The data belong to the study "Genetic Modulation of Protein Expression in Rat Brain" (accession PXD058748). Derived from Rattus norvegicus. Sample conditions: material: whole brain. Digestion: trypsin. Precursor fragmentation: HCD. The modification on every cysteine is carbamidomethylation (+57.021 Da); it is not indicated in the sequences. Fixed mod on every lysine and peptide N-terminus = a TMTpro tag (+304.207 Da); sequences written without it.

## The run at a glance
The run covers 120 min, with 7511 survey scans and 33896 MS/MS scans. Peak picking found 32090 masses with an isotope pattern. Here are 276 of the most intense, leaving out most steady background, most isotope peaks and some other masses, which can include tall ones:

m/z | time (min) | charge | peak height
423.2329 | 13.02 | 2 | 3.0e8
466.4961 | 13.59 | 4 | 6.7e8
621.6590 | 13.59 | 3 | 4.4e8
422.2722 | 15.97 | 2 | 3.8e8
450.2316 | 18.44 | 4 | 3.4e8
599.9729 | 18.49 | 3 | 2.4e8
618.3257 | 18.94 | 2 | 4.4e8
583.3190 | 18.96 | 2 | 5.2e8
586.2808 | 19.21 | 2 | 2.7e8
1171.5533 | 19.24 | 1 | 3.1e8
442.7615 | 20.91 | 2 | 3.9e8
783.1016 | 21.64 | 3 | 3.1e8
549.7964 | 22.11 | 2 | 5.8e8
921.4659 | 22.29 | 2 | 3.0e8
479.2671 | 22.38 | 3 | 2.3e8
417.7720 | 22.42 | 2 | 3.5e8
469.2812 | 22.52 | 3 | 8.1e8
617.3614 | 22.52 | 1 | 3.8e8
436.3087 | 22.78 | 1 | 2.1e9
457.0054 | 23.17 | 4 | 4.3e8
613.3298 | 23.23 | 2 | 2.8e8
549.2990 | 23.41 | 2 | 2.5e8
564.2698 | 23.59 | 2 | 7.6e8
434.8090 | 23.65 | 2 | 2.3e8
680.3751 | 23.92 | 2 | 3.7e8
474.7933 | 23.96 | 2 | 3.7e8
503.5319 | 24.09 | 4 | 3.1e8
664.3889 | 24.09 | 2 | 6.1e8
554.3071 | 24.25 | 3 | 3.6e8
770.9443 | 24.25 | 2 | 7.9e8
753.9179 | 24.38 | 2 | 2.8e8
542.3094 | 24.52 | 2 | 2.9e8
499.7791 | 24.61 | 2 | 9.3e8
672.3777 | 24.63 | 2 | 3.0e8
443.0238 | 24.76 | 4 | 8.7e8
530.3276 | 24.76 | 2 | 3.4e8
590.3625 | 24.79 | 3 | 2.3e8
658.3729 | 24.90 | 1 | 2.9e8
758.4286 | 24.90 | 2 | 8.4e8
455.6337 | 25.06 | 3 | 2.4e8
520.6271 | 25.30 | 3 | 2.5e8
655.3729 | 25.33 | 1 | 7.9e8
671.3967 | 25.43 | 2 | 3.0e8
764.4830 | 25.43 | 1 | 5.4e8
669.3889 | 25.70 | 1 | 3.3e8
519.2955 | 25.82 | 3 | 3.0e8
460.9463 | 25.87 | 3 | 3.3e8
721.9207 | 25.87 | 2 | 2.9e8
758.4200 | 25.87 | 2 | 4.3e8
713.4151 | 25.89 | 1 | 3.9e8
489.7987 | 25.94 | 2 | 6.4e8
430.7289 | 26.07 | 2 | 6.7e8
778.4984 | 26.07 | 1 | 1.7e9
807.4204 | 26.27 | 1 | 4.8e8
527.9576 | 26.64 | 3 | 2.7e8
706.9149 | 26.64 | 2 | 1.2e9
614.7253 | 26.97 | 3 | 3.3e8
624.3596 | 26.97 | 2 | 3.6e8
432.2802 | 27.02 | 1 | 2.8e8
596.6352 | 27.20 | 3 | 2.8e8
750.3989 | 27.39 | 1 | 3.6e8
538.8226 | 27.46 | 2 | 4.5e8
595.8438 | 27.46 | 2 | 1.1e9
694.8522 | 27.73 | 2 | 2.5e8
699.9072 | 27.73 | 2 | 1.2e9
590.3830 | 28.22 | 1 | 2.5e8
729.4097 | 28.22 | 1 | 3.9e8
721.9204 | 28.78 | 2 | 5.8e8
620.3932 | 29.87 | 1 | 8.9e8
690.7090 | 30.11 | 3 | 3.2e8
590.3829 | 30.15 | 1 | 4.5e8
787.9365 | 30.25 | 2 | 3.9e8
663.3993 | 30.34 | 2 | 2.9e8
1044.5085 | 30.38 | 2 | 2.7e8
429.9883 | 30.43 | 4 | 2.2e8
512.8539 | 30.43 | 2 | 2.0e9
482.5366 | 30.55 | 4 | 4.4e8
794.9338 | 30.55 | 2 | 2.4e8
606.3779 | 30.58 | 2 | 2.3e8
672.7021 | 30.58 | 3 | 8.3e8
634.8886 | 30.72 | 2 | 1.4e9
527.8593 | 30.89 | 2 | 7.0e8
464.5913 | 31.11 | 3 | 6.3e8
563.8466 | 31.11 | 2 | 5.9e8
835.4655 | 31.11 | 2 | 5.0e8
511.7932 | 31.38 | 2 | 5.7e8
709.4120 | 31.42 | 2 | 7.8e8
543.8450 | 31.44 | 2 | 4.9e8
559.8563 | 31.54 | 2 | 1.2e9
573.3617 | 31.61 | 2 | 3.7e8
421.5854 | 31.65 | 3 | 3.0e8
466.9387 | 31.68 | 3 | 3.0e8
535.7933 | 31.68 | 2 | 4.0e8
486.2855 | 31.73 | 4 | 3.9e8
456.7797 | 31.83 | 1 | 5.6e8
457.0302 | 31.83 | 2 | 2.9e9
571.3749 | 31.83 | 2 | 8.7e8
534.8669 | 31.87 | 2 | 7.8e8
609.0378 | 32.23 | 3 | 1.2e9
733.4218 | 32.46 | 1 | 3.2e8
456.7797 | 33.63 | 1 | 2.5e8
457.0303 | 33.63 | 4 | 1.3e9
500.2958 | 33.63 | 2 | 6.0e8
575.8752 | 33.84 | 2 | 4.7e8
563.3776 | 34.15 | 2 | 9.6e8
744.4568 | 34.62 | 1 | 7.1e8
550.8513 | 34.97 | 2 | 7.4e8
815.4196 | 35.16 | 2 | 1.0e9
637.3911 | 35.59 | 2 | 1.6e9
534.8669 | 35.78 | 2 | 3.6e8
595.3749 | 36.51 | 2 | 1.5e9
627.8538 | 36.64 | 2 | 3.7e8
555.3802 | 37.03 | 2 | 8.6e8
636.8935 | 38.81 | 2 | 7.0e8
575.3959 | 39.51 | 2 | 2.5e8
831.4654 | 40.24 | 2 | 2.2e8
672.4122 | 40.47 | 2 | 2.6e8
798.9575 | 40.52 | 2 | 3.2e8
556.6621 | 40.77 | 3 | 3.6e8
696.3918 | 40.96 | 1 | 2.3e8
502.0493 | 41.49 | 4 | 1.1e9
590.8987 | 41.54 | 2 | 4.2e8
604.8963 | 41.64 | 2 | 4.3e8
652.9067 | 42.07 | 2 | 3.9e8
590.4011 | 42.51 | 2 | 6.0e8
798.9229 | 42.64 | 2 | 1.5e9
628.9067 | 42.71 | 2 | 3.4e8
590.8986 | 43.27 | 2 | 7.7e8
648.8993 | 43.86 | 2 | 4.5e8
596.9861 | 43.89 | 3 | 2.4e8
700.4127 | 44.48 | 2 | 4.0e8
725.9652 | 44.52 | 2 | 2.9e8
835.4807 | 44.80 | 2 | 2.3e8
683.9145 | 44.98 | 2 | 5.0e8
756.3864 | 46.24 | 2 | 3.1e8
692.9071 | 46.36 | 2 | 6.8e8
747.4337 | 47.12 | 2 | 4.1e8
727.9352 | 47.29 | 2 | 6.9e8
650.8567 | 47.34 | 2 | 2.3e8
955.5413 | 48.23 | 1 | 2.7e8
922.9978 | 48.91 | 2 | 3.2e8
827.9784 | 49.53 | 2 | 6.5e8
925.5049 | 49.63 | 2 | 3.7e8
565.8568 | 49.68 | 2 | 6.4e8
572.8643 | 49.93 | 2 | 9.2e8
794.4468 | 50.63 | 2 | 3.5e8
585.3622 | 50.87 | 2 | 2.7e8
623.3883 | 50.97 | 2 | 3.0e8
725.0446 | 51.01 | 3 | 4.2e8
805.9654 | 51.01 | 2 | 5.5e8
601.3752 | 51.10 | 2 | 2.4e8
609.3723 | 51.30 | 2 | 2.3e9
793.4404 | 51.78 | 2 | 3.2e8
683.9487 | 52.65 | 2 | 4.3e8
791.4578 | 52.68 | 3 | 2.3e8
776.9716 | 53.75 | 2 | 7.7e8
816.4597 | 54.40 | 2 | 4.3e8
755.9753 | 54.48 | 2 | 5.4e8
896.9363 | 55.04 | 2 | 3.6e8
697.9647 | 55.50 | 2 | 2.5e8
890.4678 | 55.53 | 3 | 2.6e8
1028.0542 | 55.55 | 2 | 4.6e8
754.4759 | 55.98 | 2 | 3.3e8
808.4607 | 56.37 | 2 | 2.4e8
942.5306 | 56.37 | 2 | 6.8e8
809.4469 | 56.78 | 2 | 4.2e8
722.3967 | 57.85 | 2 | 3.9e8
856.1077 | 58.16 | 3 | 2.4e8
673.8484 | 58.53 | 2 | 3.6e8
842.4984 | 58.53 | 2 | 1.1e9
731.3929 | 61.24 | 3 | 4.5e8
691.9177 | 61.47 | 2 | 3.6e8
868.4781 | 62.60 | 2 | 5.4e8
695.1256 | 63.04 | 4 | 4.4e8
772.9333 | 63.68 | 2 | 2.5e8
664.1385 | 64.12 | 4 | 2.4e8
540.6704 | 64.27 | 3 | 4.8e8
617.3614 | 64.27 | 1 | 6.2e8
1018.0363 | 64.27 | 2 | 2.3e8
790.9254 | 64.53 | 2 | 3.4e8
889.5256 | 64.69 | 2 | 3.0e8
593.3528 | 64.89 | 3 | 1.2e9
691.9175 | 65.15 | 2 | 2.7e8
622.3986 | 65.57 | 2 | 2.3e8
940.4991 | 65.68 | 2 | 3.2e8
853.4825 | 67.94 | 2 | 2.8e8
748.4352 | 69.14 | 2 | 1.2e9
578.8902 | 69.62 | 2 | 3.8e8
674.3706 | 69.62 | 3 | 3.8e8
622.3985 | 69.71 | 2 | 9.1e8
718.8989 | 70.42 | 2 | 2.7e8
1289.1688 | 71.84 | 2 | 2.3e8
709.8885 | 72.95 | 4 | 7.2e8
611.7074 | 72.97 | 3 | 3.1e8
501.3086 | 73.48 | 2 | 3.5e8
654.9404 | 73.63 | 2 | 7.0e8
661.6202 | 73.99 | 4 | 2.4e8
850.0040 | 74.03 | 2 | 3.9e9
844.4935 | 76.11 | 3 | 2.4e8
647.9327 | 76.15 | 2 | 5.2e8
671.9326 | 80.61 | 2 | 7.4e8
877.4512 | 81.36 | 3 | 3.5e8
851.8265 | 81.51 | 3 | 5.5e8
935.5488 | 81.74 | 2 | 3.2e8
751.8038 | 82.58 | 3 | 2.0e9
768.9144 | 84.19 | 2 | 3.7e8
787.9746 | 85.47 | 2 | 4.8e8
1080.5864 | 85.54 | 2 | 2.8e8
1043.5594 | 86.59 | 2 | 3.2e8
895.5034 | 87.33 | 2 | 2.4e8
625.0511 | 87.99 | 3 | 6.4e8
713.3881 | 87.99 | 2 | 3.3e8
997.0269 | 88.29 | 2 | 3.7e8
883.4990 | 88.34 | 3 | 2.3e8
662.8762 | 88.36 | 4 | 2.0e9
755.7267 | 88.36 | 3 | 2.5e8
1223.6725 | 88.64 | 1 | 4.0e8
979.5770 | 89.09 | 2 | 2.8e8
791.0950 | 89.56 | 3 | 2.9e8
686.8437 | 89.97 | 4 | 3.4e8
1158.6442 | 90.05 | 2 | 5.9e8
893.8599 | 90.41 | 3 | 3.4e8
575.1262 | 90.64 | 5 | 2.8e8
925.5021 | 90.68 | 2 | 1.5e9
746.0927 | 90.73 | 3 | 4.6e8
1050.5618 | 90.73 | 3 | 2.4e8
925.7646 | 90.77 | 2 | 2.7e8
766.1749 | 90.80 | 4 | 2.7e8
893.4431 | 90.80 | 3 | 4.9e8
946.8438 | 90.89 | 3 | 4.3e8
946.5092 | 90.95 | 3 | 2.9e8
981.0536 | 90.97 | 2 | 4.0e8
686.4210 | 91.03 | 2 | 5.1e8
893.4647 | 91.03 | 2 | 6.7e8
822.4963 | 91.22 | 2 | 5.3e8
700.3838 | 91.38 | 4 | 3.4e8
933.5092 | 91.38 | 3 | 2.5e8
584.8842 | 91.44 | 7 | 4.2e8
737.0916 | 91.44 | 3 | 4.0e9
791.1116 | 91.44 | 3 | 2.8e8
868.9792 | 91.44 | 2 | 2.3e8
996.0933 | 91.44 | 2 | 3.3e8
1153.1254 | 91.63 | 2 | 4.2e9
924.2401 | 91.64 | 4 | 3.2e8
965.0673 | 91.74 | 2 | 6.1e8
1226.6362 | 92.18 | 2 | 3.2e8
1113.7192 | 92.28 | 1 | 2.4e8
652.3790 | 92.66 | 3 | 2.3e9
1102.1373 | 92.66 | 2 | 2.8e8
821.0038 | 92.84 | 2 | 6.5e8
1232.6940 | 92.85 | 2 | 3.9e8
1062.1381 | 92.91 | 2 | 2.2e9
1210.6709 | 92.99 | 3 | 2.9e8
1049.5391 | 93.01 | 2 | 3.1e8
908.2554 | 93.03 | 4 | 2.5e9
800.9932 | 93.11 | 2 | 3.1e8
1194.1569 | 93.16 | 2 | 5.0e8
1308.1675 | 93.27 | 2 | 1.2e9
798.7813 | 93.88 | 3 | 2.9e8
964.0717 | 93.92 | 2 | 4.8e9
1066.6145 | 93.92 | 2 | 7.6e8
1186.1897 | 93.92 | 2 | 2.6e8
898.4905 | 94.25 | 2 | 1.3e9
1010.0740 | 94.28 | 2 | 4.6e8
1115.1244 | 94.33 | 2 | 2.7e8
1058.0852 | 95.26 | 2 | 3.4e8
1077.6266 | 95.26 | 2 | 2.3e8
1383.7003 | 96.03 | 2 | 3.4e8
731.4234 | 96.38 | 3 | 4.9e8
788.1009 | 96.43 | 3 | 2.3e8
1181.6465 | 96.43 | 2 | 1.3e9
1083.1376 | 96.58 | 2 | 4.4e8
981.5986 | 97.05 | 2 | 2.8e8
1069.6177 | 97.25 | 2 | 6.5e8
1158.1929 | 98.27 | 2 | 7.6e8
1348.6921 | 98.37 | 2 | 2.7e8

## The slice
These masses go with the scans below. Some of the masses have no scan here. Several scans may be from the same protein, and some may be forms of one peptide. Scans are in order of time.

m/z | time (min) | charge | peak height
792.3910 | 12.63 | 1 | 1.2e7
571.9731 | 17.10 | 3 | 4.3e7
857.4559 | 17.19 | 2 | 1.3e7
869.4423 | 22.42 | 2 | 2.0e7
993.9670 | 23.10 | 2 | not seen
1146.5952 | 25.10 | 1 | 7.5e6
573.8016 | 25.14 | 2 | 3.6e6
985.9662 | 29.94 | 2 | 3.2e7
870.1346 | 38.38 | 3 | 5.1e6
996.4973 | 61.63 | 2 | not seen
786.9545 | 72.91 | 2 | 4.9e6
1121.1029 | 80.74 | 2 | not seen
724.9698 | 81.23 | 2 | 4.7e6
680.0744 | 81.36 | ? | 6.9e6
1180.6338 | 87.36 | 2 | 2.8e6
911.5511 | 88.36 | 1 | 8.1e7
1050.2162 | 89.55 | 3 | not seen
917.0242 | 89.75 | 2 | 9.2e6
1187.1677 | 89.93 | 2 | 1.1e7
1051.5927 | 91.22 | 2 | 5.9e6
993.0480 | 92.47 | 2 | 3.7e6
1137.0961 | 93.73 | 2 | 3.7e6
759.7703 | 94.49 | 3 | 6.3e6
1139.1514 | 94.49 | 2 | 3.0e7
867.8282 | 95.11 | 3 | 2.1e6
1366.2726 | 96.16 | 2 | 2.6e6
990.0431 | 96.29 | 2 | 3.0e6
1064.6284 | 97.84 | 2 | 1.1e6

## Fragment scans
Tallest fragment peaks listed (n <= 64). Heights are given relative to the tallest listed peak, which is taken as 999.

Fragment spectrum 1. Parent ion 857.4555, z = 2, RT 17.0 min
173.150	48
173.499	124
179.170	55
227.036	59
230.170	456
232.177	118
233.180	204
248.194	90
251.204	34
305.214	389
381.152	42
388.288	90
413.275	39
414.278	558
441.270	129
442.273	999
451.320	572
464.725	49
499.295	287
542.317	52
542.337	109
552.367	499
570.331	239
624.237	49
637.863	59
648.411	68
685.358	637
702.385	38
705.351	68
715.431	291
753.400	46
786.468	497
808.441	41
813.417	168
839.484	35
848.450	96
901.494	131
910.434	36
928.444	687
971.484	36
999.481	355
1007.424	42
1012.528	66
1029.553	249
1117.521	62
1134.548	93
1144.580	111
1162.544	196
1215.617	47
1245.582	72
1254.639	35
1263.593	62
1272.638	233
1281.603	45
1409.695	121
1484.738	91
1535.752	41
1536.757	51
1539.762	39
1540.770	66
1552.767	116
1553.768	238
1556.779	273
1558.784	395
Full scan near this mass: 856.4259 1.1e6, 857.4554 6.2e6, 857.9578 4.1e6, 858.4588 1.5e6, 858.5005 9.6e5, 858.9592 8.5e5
Sequence: HGADQDAYTK, 99%
From: Ankyrin 2 (Ank2, F1M5N3)
Fragment matches: whole tag 305.214, a1 414.278, b1 442.273, y1 451.320, b6^2 464.725, b2 499.295, a3 542.337, y2 552.367, b3 570.331, b4 685.358, y3 715.431, y4 786.468, b5 813.417, parent-18^2 848.450, y5 901.494, b6-18 910.434, b6 928.444, a7 971.484, b7 999.481, y6-17 1012.528, y6 1029.553, a8 1134.548, y7 1144.580, b8 1162.544, y8 1215.617, b9-18 1245.582, y9-18 1254.639, b9 1263.593, y9 1272.638

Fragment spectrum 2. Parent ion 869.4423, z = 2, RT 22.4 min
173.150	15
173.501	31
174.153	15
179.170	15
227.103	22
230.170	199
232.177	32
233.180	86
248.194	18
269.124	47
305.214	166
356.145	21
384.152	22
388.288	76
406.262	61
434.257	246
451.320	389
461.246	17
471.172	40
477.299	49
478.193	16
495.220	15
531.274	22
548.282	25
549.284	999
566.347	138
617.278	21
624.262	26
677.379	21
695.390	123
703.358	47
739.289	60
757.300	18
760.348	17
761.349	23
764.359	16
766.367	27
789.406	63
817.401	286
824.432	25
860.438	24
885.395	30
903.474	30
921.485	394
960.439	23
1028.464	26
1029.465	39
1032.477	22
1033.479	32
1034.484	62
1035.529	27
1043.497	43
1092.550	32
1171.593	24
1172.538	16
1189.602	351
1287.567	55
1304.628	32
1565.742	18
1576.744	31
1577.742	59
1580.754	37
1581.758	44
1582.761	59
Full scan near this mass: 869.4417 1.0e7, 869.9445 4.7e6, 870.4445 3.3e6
Sequence: EDPGNPEEDK, 99%
From: Ankyrin 2 (Ank2, F1M5N3)
Fragment matches: PE internal 227.103, PGN internal 269.124, whole tag 305.214, PEE internal 356.145, DPGN internal 384.152, a1 406.262, b1 434.257, y1 451.320, y5^2 461.246, PEED internal 471.172, PGNPE internal 495.220, b2-18 531.274, b2 549.284, y2 566.347, PGNPEE internal 624.262, y3-18 677.379, y3 695.390, b4 703.358, a5 789.406, b5 817.401, y4 824.432, parent-18^2 860.438, y5-18 903.474, y5 921.485, y6 1035.529, b7 1043.497, y7 1092.550, y8-18 1171.593, b8 1172.538, y8 1189.602, b9 1287.567, y9 1304.628

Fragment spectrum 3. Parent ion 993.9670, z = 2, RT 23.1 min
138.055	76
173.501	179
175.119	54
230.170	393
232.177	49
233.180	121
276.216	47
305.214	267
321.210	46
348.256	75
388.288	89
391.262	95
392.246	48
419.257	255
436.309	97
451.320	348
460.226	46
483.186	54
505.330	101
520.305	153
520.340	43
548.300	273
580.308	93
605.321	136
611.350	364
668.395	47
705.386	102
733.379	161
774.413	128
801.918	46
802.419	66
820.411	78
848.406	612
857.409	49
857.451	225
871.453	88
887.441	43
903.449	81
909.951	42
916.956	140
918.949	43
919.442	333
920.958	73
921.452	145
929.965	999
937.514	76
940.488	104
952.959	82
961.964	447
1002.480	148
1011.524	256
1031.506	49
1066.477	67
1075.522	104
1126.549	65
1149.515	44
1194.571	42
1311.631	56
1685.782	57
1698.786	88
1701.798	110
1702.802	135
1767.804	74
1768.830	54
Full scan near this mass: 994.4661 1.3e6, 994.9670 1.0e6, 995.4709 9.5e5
Sequence: NEGQDAM(+15.99)M(+15.99)YCK, 99%
From: Neuroplastin (Nptn, P97546)
Fragment matches: whole tag 305.214, a1 391.262, b1 419.257, y1 451.320, a2 520.305, b2 548.300, b3 605.321, y2 611.350, a4 705.386, b4 733.379, y3 774.413, a5 820.411, b5 848.406, y4-64 857.451, b6 919.442, y4 921.452, parent-64^2 961.964, b7-64 1002.480, b7 1066.477, y6-64 1075.522, b8-64 1149.515

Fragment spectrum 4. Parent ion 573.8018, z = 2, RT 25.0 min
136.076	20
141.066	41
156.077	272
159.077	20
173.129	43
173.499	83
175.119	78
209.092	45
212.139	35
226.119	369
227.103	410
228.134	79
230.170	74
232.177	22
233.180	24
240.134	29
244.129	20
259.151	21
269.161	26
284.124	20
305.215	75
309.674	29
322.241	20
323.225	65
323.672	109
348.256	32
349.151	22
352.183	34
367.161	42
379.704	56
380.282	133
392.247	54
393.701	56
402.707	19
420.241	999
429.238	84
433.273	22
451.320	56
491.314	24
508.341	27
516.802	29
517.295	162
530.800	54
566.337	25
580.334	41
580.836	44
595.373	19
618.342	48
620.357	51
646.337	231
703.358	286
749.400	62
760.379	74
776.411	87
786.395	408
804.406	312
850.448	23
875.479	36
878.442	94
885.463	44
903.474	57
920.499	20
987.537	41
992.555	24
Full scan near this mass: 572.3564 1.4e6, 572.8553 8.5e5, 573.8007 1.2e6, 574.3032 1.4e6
Sequence: DPEGTVQP, 98%
From: Cysteine-rich protein 2 (Crip2, P36201)
Fragment matches: GT-18 internal 141.066, GT internal 159.077, y2-18 226.119, y2-17 227.103, VQ internal 228.134, y2 244.129, PEG internal 284.124, whole tag 305.215, a1 392.247, b1 420.241, b2 517.295, a3 618.342, b3 646.337, b4 703.358, a5 776.411, b5-18 786.395, b5 804.406, a6 875.479, b6-18 885.463, b6 903.474

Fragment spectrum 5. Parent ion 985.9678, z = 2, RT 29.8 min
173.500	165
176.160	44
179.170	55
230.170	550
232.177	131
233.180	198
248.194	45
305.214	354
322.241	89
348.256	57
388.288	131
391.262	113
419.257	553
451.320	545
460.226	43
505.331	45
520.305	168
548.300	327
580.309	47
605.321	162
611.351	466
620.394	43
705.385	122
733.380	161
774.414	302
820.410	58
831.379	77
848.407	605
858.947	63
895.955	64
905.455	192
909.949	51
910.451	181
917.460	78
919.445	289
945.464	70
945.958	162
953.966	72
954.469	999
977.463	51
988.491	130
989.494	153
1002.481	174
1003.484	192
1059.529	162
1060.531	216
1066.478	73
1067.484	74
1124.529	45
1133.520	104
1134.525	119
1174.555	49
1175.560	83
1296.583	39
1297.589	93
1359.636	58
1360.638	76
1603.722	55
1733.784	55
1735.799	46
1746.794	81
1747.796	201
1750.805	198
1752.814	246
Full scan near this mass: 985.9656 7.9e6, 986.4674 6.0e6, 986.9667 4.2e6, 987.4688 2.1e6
Relative to scan 3, the neutral mass is about 16.00 Da lighter. Shared peaks include that scan's b3, b4, b5, b6, b7, y1, y2 and y3. Moved by the same mass: that scan's y4 to 905.455.
Sequence: NEGQDAM(+15.99)MYCK, 99%
From: Neuroplastin (Nptn, P97546)
Fragment matches: whole tag 305.214, a1 391.262, b1 419.257, y1 451.320, a2 520.305, b2 548.300, b3 605.321, y2 611.351, a4 705.385, b4 733.380, y3 774.414, a5 820.410, b5-17 831.379, b5 848.407, y4 905.455, b6 919.445, parent-64^2 953.966, y5-64 988.491, y5-64 M+1 989.494, b7-64 1002.481, b7-64 M+1 1003.484, y6-64 1059.529, b7 1066.478, b7 M+1 1067.484, b8-64 1133.520, b8-64 M+1 1134.525, y7-64 1174.555, b9-64 1296.583, y9-64 1359.636, y9-64 M+1 1360.638

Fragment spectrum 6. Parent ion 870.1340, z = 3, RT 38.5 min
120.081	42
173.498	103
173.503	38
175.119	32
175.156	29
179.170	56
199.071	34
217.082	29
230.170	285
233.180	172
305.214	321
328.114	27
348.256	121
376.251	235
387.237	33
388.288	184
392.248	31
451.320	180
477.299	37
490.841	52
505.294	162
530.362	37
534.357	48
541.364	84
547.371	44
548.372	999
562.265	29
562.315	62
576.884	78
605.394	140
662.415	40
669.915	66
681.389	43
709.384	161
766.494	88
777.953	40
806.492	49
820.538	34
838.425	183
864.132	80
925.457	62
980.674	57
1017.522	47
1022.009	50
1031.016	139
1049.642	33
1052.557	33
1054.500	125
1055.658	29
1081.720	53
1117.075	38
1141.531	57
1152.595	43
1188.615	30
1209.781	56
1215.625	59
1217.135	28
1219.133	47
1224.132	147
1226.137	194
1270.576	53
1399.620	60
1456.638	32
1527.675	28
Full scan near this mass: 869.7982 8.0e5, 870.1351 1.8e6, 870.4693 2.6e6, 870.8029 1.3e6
Sequence: AEGFESESEEGATKPK, 99%
From: Ankyrin 2 (Ank2, F1M5N3)
Fragment matches: imm(F) 120.081, ES-18 internal 199.071, ES internal 217.082, whole tag 305.214, a1 348.256, b1 376.251, y1 451.320, a2 477.299, y3^2 490.841, b2 505.294, y2-18 530.362, TK internal 534.357, y4^2 541.364, y2 548.372, b3 562.315, y5^2 576.884, y6^2 605.394, GATK internal 662.415, y7^2 669.915, a4 681.389, b4 709.384, y9^2 777.953, b5 838.425, parent-18^3 864.132, b6 925.457, y3 980.674, b14-18^2 1022.009, b14^2 1031.016, y14^2 1052.557, b7 1054.500, y4 1081.720, y15^2 1117.075, b8 1141.531, y6 1209.781, b9 1270.576, b10 1399.620, b11 1456.638, b12 1527.675

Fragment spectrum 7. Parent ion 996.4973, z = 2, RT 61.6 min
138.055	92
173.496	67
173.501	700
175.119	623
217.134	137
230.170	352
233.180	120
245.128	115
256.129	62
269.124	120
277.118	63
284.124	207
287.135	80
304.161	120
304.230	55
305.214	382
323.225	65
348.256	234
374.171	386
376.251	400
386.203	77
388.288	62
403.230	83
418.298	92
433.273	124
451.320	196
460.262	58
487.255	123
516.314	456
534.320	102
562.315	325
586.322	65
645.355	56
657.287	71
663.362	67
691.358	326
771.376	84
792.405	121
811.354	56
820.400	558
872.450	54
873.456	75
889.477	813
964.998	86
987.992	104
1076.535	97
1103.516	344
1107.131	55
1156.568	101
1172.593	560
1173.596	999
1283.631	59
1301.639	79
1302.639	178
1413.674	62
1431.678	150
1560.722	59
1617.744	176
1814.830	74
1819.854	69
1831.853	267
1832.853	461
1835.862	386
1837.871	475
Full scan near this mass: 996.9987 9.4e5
Sequence: AGEEEPGEPFEIVER, 99%
From: Ankyrin 2 (Ank2, F1M5N3)
Fragment matches: y1 175.119, PF-28 internal 217.134, PF internal 245.128, FE internal 277.118, EPG internal 284.124, y2-17 287.135, y2 304.161, whole tag 305.214, a1 348.256, EPF internal 374.171, b1 376.251, y3-17 386.203, y3 403.230, b2 433.273, PFEI internal 487.255, y4 516.314, a3 534.320, b3 562.315, PFEIV internal 586.322, y5 645.355, PGEPFE internal 657.287, a4 663.362, b4 691.358, a5 792.405, b5 820.400, y7-17 872.450, y7 889.477, parent-17^2 987.992, b8 1103.516, y10 1172.593, y11-18 1283.631, y11 1301.639

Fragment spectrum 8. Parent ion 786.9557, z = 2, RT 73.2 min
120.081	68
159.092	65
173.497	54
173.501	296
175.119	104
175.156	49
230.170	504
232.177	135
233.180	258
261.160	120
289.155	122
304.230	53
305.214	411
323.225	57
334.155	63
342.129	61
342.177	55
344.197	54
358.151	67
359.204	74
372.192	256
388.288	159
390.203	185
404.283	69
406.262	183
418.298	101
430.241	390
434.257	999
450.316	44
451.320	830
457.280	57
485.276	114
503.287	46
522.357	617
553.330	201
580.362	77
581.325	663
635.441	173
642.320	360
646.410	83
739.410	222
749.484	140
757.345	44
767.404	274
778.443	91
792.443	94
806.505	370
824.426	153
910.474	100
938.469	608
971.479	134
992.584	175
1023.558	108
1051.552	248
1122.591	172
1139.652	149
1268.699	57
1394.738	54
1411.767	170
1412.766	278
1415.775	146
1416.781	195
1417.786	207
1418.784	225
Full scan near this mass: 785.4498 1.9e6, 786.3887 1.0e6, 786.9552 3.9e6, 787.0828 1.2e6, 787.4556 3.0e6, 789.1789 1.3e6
Sequence: EFWGNIAK, 99%
From: Propionate--CoA ligase (Acss2, A0A8I6GJ11)
Fragment matches: imm(F) 120.081, imm(W) 159.092, whole tag 305.214, FW internal 334.155, WGN internal 358.151, a1 406.262, b1 434.257, y1 451.320, y2 522.357, a2 553.330, b2 581.325, y3 635.441, a3 739.410, y4 749.484, b3 767.404, parent-17^2 778.443, y5 806.505, b4 824.426, a5 910.474, b5 938.469, y6 992.584, a6 1023.558, b6 1051.552, b7 1122.591, y7 1139.652

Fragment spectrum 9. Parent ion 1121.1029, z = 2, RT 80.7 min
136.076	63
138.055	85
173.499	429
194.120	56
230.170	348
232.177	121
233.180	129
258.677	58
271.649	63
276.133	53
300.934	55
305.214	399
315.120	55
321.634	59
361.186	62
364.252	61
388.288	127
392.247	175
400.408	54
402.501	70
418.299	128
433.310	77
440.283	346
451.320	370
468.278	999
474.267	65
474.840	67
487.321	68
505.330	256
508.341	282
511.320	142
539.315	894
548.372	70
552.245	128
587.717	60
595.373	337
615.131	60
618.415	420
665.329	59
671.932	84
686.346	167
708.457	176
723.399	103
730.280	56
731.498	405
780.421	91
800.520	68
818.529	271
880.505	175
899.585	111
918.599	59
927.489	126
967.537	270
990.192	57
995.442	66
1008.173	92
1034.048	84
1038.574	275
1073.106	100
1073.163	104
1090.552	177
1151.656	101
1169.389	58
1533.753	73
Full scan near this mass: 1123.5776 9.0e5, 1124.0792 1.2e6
Sequence: YAPSGFYIASGDISGK, 99%
From: WD repeat-containing protein 1 (Wdr1, Q5RKI0)
Fragment matches: imm(Y) 136.076, whole tag 305.214, y1-18 433.310, a1 440.283, y1 451.320, b1 468.278, y2 508.341, a2 511.320, b2 539.315, PSGFY internal 552.245, y3 595.373, PSGFYI internal 665.329, y4 708.457, b4 723.399, b5 780.421, y6 880.505, b6 927.489, y7 967.537, y8 1038.574, b7 1090.552, y9 1151.656, b12 1533.753

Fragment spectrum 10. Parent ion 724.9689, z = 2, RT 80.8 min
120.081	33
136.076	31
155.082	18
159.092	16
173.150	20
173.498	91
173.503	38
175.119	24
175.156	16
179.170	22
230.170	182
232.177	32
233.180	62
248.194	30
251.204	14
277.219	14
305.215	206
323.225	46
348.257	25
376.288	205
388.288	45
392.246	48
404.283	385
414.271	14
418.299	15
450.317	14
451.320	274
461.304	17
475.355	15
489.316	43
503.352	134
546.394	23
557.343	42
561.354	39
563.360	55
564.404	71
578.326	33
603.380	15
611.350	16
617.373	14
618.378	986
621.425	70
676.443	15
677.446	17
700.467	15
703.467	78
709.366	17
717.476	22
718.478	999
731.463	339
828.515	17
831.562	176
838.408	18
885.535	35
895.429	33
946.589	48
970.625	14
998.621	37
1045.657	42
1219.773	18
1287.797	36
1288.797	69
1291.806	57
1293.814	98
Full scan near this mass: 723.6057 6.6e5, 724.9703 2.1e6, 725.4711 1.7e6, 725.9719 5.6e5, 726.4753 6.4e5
Sequence: VVDIPGLK, 99%
From: Tenascin (Tnc, A0A8I6ARC1)
Fragment matches: PG internal 155.082, whole tag 305.215, a1 376.288, b1 404.283, y1 451.320, a2 475.355, b2 503.352, y2-18 546.394, y2 564.404, b3 618.378, y3 621.425, y4-18 700.467, a4 703.467, y4 718.478, b4 731.463, b5 828.515, y5 831.562, b6 885.535, y6 946.589, a7 970.625, b7 998.621, y7 1045.657

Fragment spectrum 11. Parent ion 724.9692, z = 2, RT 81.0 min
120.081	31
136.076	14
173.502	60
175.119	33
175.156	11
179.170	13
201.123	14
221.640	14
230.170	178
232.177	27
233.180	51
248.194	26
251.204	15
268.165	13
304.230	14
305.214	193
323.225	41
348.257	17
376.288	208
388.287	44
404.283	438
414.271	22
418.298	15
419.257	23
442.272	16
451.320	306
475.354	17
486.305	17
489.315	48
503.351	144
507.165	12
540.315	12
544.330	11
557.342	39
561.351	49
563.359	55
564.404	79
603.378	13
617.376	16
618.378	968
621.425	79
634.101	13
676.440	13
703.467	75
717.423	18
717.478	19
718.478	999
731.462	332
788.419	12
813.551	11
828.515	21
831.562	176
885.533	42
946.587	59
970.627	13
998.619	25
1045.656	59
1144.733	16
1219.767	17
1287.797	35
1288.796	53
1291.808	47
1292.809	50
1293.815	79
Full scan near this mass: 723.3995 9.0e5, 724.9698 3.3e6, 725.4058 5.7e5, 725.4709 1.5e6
Same precursor as scan 10 and at about the same time. Shared peaks include that scan's b7, y1, y2, y3, y4, y5, y6 and y7.
Sequence: VVDIPGLK, 99%
From: Tenascin (Tnc, A0A8I6ARC1)
Fragment matches: IPG internal 268.165, whole tag 305.214, a1 376.288, b1 404.283, y1 451.320, a2 475.354, b2 503.351, y2 564.404, b3 618.378, y3 621.425, a4 703.467, y4 718.478, b4 731.462, b5 828.515, y5 831.562, b6 885.533, y6 946.587, a7 970.627, b7 998.619, y7 1045.656

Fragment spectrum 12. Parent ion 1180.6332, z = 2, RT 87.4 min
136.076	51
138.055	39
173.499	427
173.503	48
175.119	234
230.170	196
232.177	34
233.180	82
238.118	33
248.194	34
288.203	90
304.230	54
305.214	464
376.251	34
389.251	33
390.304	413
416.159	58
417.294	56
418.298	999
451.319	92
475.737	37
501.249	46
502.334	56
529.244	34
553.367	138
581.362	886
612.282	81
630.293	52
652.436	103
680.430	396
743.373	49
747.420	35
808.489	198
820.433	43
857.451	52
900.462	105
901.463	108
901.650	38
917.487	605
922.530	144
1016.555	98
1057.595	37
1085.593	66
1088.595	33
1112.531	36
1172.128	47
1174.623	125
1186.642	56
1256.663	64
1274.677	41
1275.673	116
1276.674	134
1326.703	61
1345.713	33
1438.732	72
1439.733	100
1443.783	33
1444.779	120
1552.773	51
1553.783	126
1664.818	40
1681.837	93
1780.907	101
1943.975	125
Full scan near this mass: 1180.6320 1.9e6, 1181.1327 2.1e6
Sequence: LYVQNYTSAVPGTCLTIR, 99%
From: Sorting nexin-27 (Snx27, Q8K4V4)
Fragment matches: imm(Y) 136.076, y1 175.119, y2 288.203, whole tag 305.214, y3 389.251, a1 390.304, PGTC internal 416.159, b1 418.298, y4 502.334, PGTCL internal 529.244, a2 553.367, b2 581.362, PGTCLT internal 630.293, a3 652.436, b3 680.430, b4 808.489, y7 820.433, y8-17 900.462, y8-17 M+1 901.463, y8 917.487, b5 922.530, y9 1016.555, a6 1057.595, b6 1085.593, parent-17^2 1172.128, y11 1174.623, b7 1186.642, y12 1275.673, y12 M+1 1276.674, b9-18 1326.703, y13 1438.732, y13 M+1 1439.733, b10 1443.783, y14 1552.773

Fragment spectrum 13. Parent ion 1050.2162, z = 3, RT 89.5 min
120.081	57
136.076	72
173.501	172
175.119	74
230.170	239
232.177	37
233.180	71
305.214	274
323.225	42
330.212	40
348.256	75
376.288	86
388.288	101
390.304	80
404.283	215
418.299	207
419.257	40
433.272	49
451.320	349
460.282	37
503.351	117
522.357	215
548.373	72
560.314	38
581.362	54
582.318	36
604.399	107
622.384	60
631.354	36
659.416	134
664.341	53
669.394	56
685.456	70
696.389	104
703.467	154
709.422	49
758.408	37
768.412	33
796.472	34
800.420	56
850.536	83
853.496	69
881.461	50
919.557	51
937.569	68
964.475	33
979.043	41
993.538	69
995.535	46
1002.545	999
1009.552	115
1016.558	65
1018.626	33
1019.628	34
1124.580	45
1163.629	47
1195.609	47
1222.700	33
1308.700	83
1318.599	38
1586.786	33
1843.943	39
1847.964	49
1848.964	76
Sequence: VVTVFSVADGYSENNVFYGHHAK, 99%
From: WD repeat-containing protein 1 (Wdr1, Q5RKI0)
Fragment matches: imm(F) 120.081, imm(Y) 136.076, whole tag 305.214, y3^2 330.212, a1 376.288, b1 404.283, y1 451.320, b2 503.351, y2 522.357, y7^2 582.318, b3 604.399, y3 659.416, b4-18 685.456, b4 703.467, y4 796.472, b5 850.536, y5 853.496, b6-18 919.557, b6 937.569, y6 1016.558, b7-18 1018.626, b7-18 M+1 1019.628, y7 1163.629, b9 1222.700

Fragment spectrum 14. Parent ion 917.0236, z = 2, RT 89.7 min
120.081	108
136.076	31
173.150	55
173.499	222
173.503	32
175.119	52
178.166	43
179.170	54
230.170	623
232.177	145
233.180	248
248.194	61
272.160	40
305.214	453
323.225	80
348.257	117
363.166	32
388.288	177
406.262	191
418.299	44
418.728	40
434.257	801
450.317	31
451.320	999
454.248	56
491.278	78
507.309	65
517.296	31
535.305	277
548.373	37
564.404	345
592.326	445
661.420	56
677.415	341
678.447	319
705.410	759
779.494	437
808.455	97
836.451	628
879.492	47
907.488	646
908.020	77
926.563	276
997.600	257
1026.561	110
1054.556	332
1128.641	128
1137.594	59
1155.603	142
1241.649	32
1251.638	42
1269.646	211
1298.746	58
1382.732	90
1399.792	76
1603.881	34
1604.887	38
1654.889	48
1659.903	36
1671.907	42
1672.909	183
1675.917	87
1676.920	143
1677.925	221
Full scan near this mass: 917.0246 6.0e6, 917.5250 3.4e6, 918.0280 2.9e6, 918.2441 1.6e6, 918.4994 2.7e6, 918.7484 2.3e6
Sequence: ETGLMAFTNLK, 99%
From: Alpha-1-inhibitor 3 (A1i3, P14046)
Fragment matches: imm(F) 120.081, TGL internal 272.160, whole tag 305.214, FTN internal 363.166, a1 406.262, b1 434.257, y1 451.320, a2 507.309, b2-18 517.296, b2 535.305, y2 564.404, b3 592.326, y3-17 661.420, a4 677.415, y3 678.447, b4 705.410, y4 779.494, a5 808.455, b5 836.451, a6 879.492, b6 907.488, parent-18^2 908.020, y5 926.563, y6 997.600, a7 1026.561, b7 1054.556, y7 1128.641, b8-18 1137.594, b8 1155.603, a9 1241.649, b9-18 1251.638, b9 1269.646, y9 1298.746, b10 1382.732, y10 1399.792

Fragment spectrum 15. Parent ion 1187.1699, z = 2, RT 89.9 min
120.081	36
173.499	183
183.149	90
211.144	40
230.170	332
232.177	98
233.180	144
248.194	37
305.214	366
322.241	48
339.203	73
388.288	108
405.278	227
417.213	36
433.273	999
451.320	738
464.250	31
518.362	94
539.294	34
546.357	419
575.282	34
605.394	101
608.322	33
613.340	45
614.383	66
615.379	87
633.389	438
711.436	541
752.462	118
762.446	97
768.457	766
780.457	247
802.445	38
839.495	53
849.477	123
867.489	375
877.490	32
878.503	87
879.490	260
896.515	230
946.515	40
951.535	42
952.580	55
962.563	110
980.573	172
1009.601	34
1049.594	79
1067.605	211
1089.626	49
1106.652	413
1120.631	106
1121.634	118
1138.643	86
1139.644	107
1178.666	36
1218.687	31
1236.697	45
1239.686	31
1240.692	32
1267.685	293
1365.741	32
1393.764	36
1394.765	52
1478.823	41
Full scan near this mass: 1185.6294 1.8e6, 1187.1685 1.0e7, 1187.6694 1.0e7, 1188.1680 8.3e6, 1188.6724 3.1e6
Sequence: QLSFSLSAEPIQGPYK, 99%
From: Alpha-1-inhibitor 3 (A1i3, P14046) (or a close relative)
Fragment matches: imm(F) 120.081, PI-28 internal 183.149, PI internal 211.144, whole tag 305.214, PIQ internal 339.203, a1 405.278, b1 433.273, y1 451.320, a2 518.362, b2 546.357, a3 605.394, y2 614.383, b3-18 615.379, b3 633.389, y3 711.436, a4 752.462, b4-18 762.446, y4 768.457, b4 780.457, a5 839.495, b5-18 849.477, b5 867.489, y5-17 879.490, y5 896.515, a6 952.580, b6-18 962.563, b6 980.573, y6 1009.601, b7-18 1049.594, b7 1067.605, y7-17 1089.626, y7 1106.652, b8-18 1120.631, b8-18 M+1 1121.634, b8 1138.643, b8 M+1 1139.644, parent-17^2 1178.666, a9 1239.686, a9 M+1 1240.692, b9 1267.685, y10 1393.764, y10 M+1 1394.765

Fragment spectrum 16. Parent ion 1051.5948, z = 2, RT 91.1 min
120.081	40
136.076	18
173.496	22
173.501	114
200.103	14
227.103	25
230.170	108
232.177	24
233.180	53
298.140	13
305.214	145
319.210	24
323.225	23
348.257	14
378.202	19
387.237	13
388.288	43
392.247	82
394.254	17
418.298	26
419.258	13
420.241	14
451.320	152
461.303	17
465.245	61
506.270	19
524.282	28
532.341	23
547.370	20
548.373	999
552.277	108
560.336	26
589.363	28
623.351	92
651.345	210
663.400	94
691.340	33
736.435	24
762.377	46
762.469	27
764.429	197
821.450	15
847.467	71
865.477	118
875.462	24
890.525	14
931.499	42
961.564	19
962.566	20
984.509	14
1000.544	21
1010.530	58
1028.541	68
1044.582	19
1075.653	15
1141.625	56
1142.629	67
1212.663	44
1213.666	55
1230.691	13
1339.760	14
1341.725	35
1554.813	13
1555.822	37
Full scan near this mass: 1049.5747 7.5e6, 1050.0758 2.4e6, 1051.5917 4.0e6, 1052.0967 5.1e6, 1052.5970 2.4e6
Sequence: SCVITYLAQVDPK, 99%
From: StAR-related lipid transfer domain containing 10 (Stard10, Q5BJN1)
Fragment matches: imm(Y) 136.076, AQ internal 200.103, whole tag 305.214, ITY internal 378.202, b1 392.247, y1 451.320, a2 524.282, y2 548.373, b2 552.277, a3 623.351, b3 651.345, y3 663.400, a4 736.435, y4 762.469, b4 764.429, b5-18 847.467, b5 865.477, y5 890.525, y6 961.564, y6 M+1 962.566, a6 1000.544, b6-18 1010.530, b6 1028.541, b7 1141.625, b7 M+1 1142.629, b8 1212.663, b8 M+1 1213.666, b11 1554.813

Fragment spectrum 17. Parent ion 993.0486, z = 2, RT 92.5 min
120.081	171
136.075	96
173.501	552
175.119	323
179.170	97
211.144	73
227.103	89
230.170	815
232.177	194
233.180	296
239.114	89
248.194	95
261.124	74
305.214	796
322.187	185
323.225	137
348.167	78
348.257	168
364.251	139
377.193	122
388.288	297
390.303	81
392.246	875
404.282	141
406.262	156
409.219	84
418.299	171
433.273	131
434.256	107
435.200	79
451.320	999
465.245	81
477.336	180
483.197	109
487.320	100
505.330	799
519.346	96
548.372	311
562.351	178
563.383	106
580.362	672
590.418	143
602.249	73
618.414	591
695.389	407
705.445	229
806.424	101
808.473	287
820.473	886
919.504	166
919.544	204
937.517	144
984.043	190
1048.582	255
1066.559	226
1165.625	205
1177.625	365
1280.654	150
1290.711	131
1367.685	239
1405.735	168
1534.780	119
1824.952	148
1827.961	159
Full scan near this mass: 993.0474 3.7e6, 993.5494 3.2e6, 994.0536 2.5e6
Sequence: SLLSDVEELDEK, 99%
From: Laminin subunit alpha-4 (Lama4, F1LTF8)
Fragment matches: whole tag 305.214, a1 364.251, b1 392.246, y1 451.320, a2 477.336, b2-18 487.320, b2 505.330, y2-18 562.351, y2 580.362, a3 590.418, b3 618.414, y3 695.389, b4 705.445, y4 808.473, b5 820.473, y5-18 919.504, b6 919.544, y5 937.517, parent-18^2 984.043, b7 1048.582, y6 1066.559, y7 1165.625, b8 1177.625, y8 1280.654, b9 1290.711, y9 1367.685, b10 1405.735, b11 1534.780

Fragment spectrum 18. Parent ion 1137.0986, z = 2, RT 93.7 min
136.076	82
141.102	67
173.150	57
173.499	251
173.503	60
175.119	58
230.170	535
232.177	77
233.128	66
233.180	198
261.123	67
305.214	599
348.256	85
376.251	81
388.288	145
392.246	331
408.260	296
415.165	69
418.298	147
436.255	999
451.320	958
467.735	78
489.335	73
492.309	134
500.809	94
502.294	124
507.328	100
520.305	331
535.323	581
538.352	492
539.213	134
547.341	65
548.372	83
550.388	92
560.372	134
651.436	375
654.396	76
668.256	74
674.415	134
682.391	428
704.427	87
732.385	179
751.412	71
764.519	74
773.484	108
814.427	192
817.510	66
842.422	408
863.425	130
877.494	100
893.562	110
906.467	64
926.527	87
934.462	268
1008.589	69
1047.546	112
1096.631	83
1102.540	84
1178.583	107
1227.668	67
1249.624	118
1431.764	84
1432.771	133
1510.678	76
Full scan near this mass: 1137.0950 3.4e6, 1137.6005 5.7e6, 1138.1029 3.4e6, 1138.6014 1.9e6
Sequence: MVFCPYYDEILSK, 99%
From: Similar to RIKEN cDNA C130096D04 gene (Predicted) (Tcp11l1, A6HNU7)
Fragment matches: imm(Y) 136.076, PY-28 internal 233.128, PY internal 261.123, whole tag 305.214, a1 408.260, b1 436.255, y1 451.320, a2 507.328, b2 535.323, y2 538.352, PYYD internal 539.213, y3 651.436, a3 654.396, PYYDE internal 668.256, b3 682.391, y4 764.519, a4 814.427, b4 842.422, y5 893.562, y6 1008.589, b6 1102.540, y9 1431.764, y9 M+1 1432.771

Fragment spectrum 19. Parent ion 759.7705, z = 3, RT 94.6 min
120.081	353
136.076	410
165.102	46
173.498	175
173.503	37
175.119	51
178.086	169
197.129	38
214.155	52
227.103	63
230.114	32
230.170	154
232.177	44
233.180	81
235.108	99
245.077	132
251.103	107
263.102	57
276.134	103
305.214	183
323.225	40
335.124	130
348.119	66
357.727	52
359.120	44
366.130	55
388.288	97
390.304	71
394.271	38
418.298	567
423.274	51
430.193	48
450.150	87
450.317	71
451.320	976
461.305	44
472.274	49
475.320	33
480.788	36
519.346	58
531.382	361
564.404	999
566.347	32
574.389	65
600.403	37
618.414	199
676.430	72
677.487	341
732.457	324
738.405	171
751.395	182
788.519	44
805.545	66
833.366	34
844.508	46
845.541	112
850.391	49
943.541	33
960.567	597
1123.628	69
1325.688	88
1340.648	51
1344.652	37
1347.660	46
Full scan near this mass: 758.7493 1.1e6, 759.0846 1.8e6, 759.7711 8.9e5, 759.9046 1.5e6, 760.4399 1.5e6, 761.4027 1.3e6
Sequence: IISNLDYSDFQIIK, 99%
From: acylphosphatase (Acyp1, A0A0G2K899)
Fragment matches: imm(F) 120.081, imm(Y) 136.076, DF-28 internal 235.108, YS internal 251.103, DF internal 263.102, FQ internal 276.134, whole tag 305.214, DYS-18 internal 348.119, DYS internal 366.130, a1 390.304, b1 418.298, SNLD internal 430.193, y1 451.320, b2 531.382, y2 564.404, b3-18 600.403, b3 618.414, y3 677.487, b4 732.457, y4-17 788.519, y4 805.545, b5 845.541, b6-17 943.541, b6 960.567, b7 1123.628, b9 1325.688

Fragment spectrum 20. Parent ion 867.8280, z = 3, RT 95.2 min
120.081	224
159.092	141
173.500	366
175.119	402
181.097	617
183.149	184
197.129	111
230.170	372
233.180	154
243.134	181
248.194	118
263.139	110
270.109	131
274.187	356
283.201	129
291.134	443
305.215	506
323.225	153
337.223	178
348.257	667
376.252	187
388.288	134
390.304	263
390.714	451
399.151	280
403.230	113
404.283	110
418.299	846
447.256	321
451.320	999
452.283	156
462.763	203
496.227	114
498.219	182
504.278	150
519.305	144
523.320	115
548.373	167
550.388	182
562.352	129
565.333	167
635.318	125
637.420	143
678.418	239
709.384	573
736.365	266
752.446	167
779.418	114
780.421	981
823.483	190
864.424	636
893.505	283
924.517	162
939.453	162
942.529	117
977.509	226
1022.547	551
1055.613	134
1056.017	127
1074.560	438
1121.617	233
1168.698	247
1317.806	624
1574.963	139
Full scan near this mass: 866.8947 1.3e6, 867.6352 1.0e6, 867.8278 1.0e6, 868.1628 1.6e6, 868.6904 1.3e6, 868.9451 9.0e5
Sequence: M(+15.99)LIYTILPDGEVIADSVK, 98%
From: Alpha-1-inhibitor 3 (A1i3, P14046) (or a close relative)
Fragment matches: whole tag 305.215, y1 451.320, y2 550.388, b2 565.333, y3 637.420, b3 678.418, y4 752.446, y5 823.483, b5-18 924.517, b5 942.529, b6 1055.613, b7 1168.698

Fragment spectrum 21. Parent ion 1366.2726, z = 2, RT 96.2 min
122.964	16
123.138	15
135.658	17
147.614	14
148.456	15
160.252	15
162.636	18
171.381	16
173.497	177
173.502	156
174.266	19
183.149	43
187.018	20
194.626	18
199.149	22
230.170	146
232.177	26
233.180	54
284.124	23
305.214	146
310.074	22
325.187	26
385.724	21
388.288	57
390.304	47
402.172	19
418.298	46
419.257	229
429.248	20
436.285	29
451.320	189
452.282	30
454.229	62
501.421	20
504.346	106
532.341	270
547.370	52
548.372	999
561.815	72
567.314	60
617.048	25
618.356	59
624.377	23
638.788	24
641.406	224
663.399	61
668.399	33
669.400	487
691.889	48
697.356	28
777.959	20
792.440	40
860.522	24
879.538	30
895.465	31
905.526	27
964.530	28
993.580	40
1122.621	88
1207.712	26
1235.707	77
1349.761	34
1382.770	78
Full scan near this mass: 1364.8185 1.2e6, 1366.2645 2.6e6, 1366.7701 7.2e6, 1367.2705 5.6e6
Sequence: NLHPLNELFPLAYIEDPK, 99%
From: Alpha-1-inhibitor 3 (A1i3, P14046) (or a close relative)
Fragment matches: whole tag 305.214, PLN internal 325.187, b1 419.257, FPLA internal 429.248, y1 451.320, PLNE internal 454.229, a2 504.346, b2 532.341, y2 548.372, PLNEL internal 567.314, a3 641.406, y3 663.399, b3 669.400, b9^2 691.889, y4 792.440, b5 879.538, y5 905.526, b6 993.580, b7 1122.621, a8 1207.712, b8 1235.707, y9 1349.761, b9 1382.770

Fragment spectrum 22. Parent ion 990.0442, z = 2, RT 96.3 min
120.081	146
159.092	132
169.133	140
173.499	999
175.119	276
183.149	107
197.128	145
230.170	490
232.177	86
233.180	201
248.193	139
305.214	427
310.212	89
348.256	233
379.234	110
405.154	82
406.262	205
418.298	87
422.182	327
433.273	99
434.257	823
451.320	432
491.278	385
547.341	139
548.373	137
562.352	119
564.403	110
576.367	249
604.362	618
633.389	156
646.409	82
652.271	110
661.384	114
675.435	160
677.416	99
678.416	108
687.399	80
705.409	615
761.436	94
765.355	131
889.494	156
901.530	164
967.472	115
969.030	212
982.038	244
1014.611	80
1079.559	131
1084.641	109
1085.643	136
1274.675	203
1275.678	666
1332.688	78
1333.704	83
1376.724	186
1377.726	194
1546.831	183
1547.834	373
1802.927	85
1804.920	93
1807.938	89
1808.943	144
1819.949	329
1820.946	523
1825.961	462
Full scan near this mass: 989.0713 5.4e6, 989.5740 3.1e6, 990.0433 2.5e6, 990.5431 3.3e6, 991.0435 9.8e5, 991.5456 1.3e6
Sequence: EGLTPVLSLLTECSR, 99%
From: Chaperone Ric-8B (Ric8b, Q80ZG0)
Fragment matches: y1 175.119, whole tag 305.214, PVL internal 310.212, y3-17 405.154, a1 406.262, y3 422.182, b1 434.257, b2 491.278, a3 576.367, b3 604.362, y5 652.271, a4 677.416, b4-18 687.399, b4 705.409, y6 765.355, b6 901.530, b7 1014.611, y11 1274.675

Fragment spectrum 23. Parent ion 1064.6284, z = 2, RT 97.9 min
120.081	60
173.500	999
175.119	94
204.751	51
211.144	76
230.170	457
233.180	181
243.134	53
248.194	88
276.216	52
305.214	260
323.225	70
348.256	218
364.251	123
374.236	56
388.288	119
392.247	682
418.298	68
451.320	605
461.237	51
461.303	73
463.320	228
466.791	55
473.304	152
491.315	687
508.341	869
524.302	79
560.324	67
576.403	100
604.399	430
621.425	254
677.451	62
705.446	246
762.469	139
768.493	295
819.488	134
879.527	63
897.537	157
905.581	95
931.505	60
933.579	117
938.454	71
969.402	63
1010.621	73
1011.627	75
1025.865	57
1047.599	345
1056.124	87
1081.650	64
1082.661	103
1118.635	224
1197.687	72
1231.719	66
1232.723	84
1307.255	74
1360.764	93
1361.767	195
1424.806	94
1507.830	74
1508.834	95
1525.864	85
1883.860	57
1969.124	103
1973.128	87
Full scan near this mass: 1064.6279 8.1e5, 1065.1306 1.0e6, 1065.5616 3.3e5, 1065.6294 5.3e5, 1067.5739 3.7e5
Sequence: SVLTGGLDALEFIGK, 99%
From: Family with sequence similarity 114, member A1 (Fam114a1, A0A8I5ZXD6)
Fragment matches: imm(F) 120.081, LE internal 243.134, whole tag 305.214, a1 364.251, b1 392.247, y1 451.320, ALEF internal 461.237, a2 463.320, b2-18 473.304, b2 491.315, y2 508.341, a3 576.403, b3 604.399, y3 621.425, a4 677.451, b4 705.446, b5 762.469, y4 768.493, b6 819.488, y5-18 879.527, y5 897.537, y6 1010.621, y6 M+1 1011.627, b8 1047.599, parent-17^2 1056.124, y7 1081.650, b9 1118.635, b10 1231.719, b10 M+1 1232.723, b11 1360.764, b12 1507.830, b12 M+1 1508.834

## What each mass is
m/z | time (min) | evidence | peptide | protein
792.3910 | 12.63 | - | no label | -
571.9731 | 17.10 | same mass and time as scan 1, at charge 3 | HGADQDAYTK | Ank2
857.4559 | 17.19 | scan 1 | HGADQDAYTK | Ank2
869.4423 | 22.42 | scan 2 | EDPGNPEEDK | Ank2
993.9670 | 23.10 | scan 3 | NEGQDAM(+15.99)M(+15.99)YCK | Nptn
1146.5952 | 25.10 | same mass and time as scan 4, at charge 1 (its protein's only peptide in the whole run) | DPEGTVQP | Crip2 (rests on one peptide)
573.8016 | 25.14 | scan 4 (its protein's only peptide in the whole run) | DPEGTVQP | Crip2 (rests on one peptide)
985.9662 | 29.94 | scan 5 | NEGQDAM(+15.99)MYCK | Nptn
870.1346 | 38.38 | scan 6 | AEGFESESEEGATKPK | Ank2
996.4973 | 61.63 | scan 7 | AGEEEPGEPFEIVER | Ank2
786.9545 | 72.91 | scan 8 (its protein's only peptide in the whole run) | EFWGNIAK | Acss2 (rests on one peptide)
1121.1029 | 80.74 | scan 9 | YAPSGFYIASGDISGK | Wdr1
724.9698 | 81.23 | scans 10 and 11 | VVDIPGLK | Tnc
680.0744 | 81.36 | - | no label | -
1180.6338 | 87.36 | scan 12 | LYVQNYTSAVPGTCLTIR | Snx27
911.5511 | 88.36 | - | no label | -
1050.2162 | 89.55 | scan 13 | VVTVFSVADGYSENNVFYGHHAK | Wdr1
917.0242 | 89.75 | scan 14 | ETGLMAFTNLK | A1i3
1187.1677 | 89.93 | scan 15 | QLSFSLSAEPIQGPYK | A1i3 (or a close relative)
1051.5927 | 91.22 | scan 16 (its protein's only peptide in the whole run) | SCVITYLAQVDPK | Stard10 (rests on one peptide)
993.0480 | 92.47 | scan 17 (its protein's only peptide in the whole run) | SLLSDVEELDEK | Lama4 (rests on one peptide)
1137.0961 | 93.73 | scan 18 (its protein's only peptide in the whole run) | MVFCPYYDEILSK | Tcp11l1 (rests on one peptide)
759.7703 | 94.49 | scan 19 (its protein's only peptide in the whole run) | IISNLDYSDFQIIK | Acyp1 (rests on one peptide)
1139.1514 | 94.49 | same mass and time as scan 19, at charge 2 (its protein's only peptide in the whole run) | IISNLDYSDFQIIK | Acyp1 (rests on one peptide)
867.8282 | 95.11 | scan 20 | M(+15.99)LIYTILPDGEVIADSVK | A1i3 (or a close relative)
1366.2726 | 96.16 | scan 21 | NLHPLNELFPLAYIEDPK | A1i3 (or a close relative)
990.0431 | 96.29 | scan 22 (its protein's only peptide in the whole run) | EGLTPVLSLLTECSR | Ric8b (rests on one peptide)
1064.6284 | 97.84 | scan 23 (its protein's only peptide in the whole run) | SVLTGGLDALEFIGK | Fam114a1 (rests on one peptide)

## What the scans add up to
- Scans 1, 2, 6 and 7: 4 peptides of Ankyrin 2 (Ank2, F1M5N3). These scans cover residues 713-722, 1503-1517, 2688-2697 and 3376-3391 of its 4017 residues.
- Scans 9 and 13: 2 peptides of WD repeat-containing protein 1 (Wdr1, Q5RKI0). These scans cover residues 66-81 and 512-534 of its 606 residues.
- Scans 14, 15, 20 and 21: 4 peptides of Alpha-1-inhibitor 3 (A1i3, P14046). These scans cover residues 154-171, 189-204, 540-557 and 661-671 of its 1477 residues. 3 of the peptides could also come from a close relative.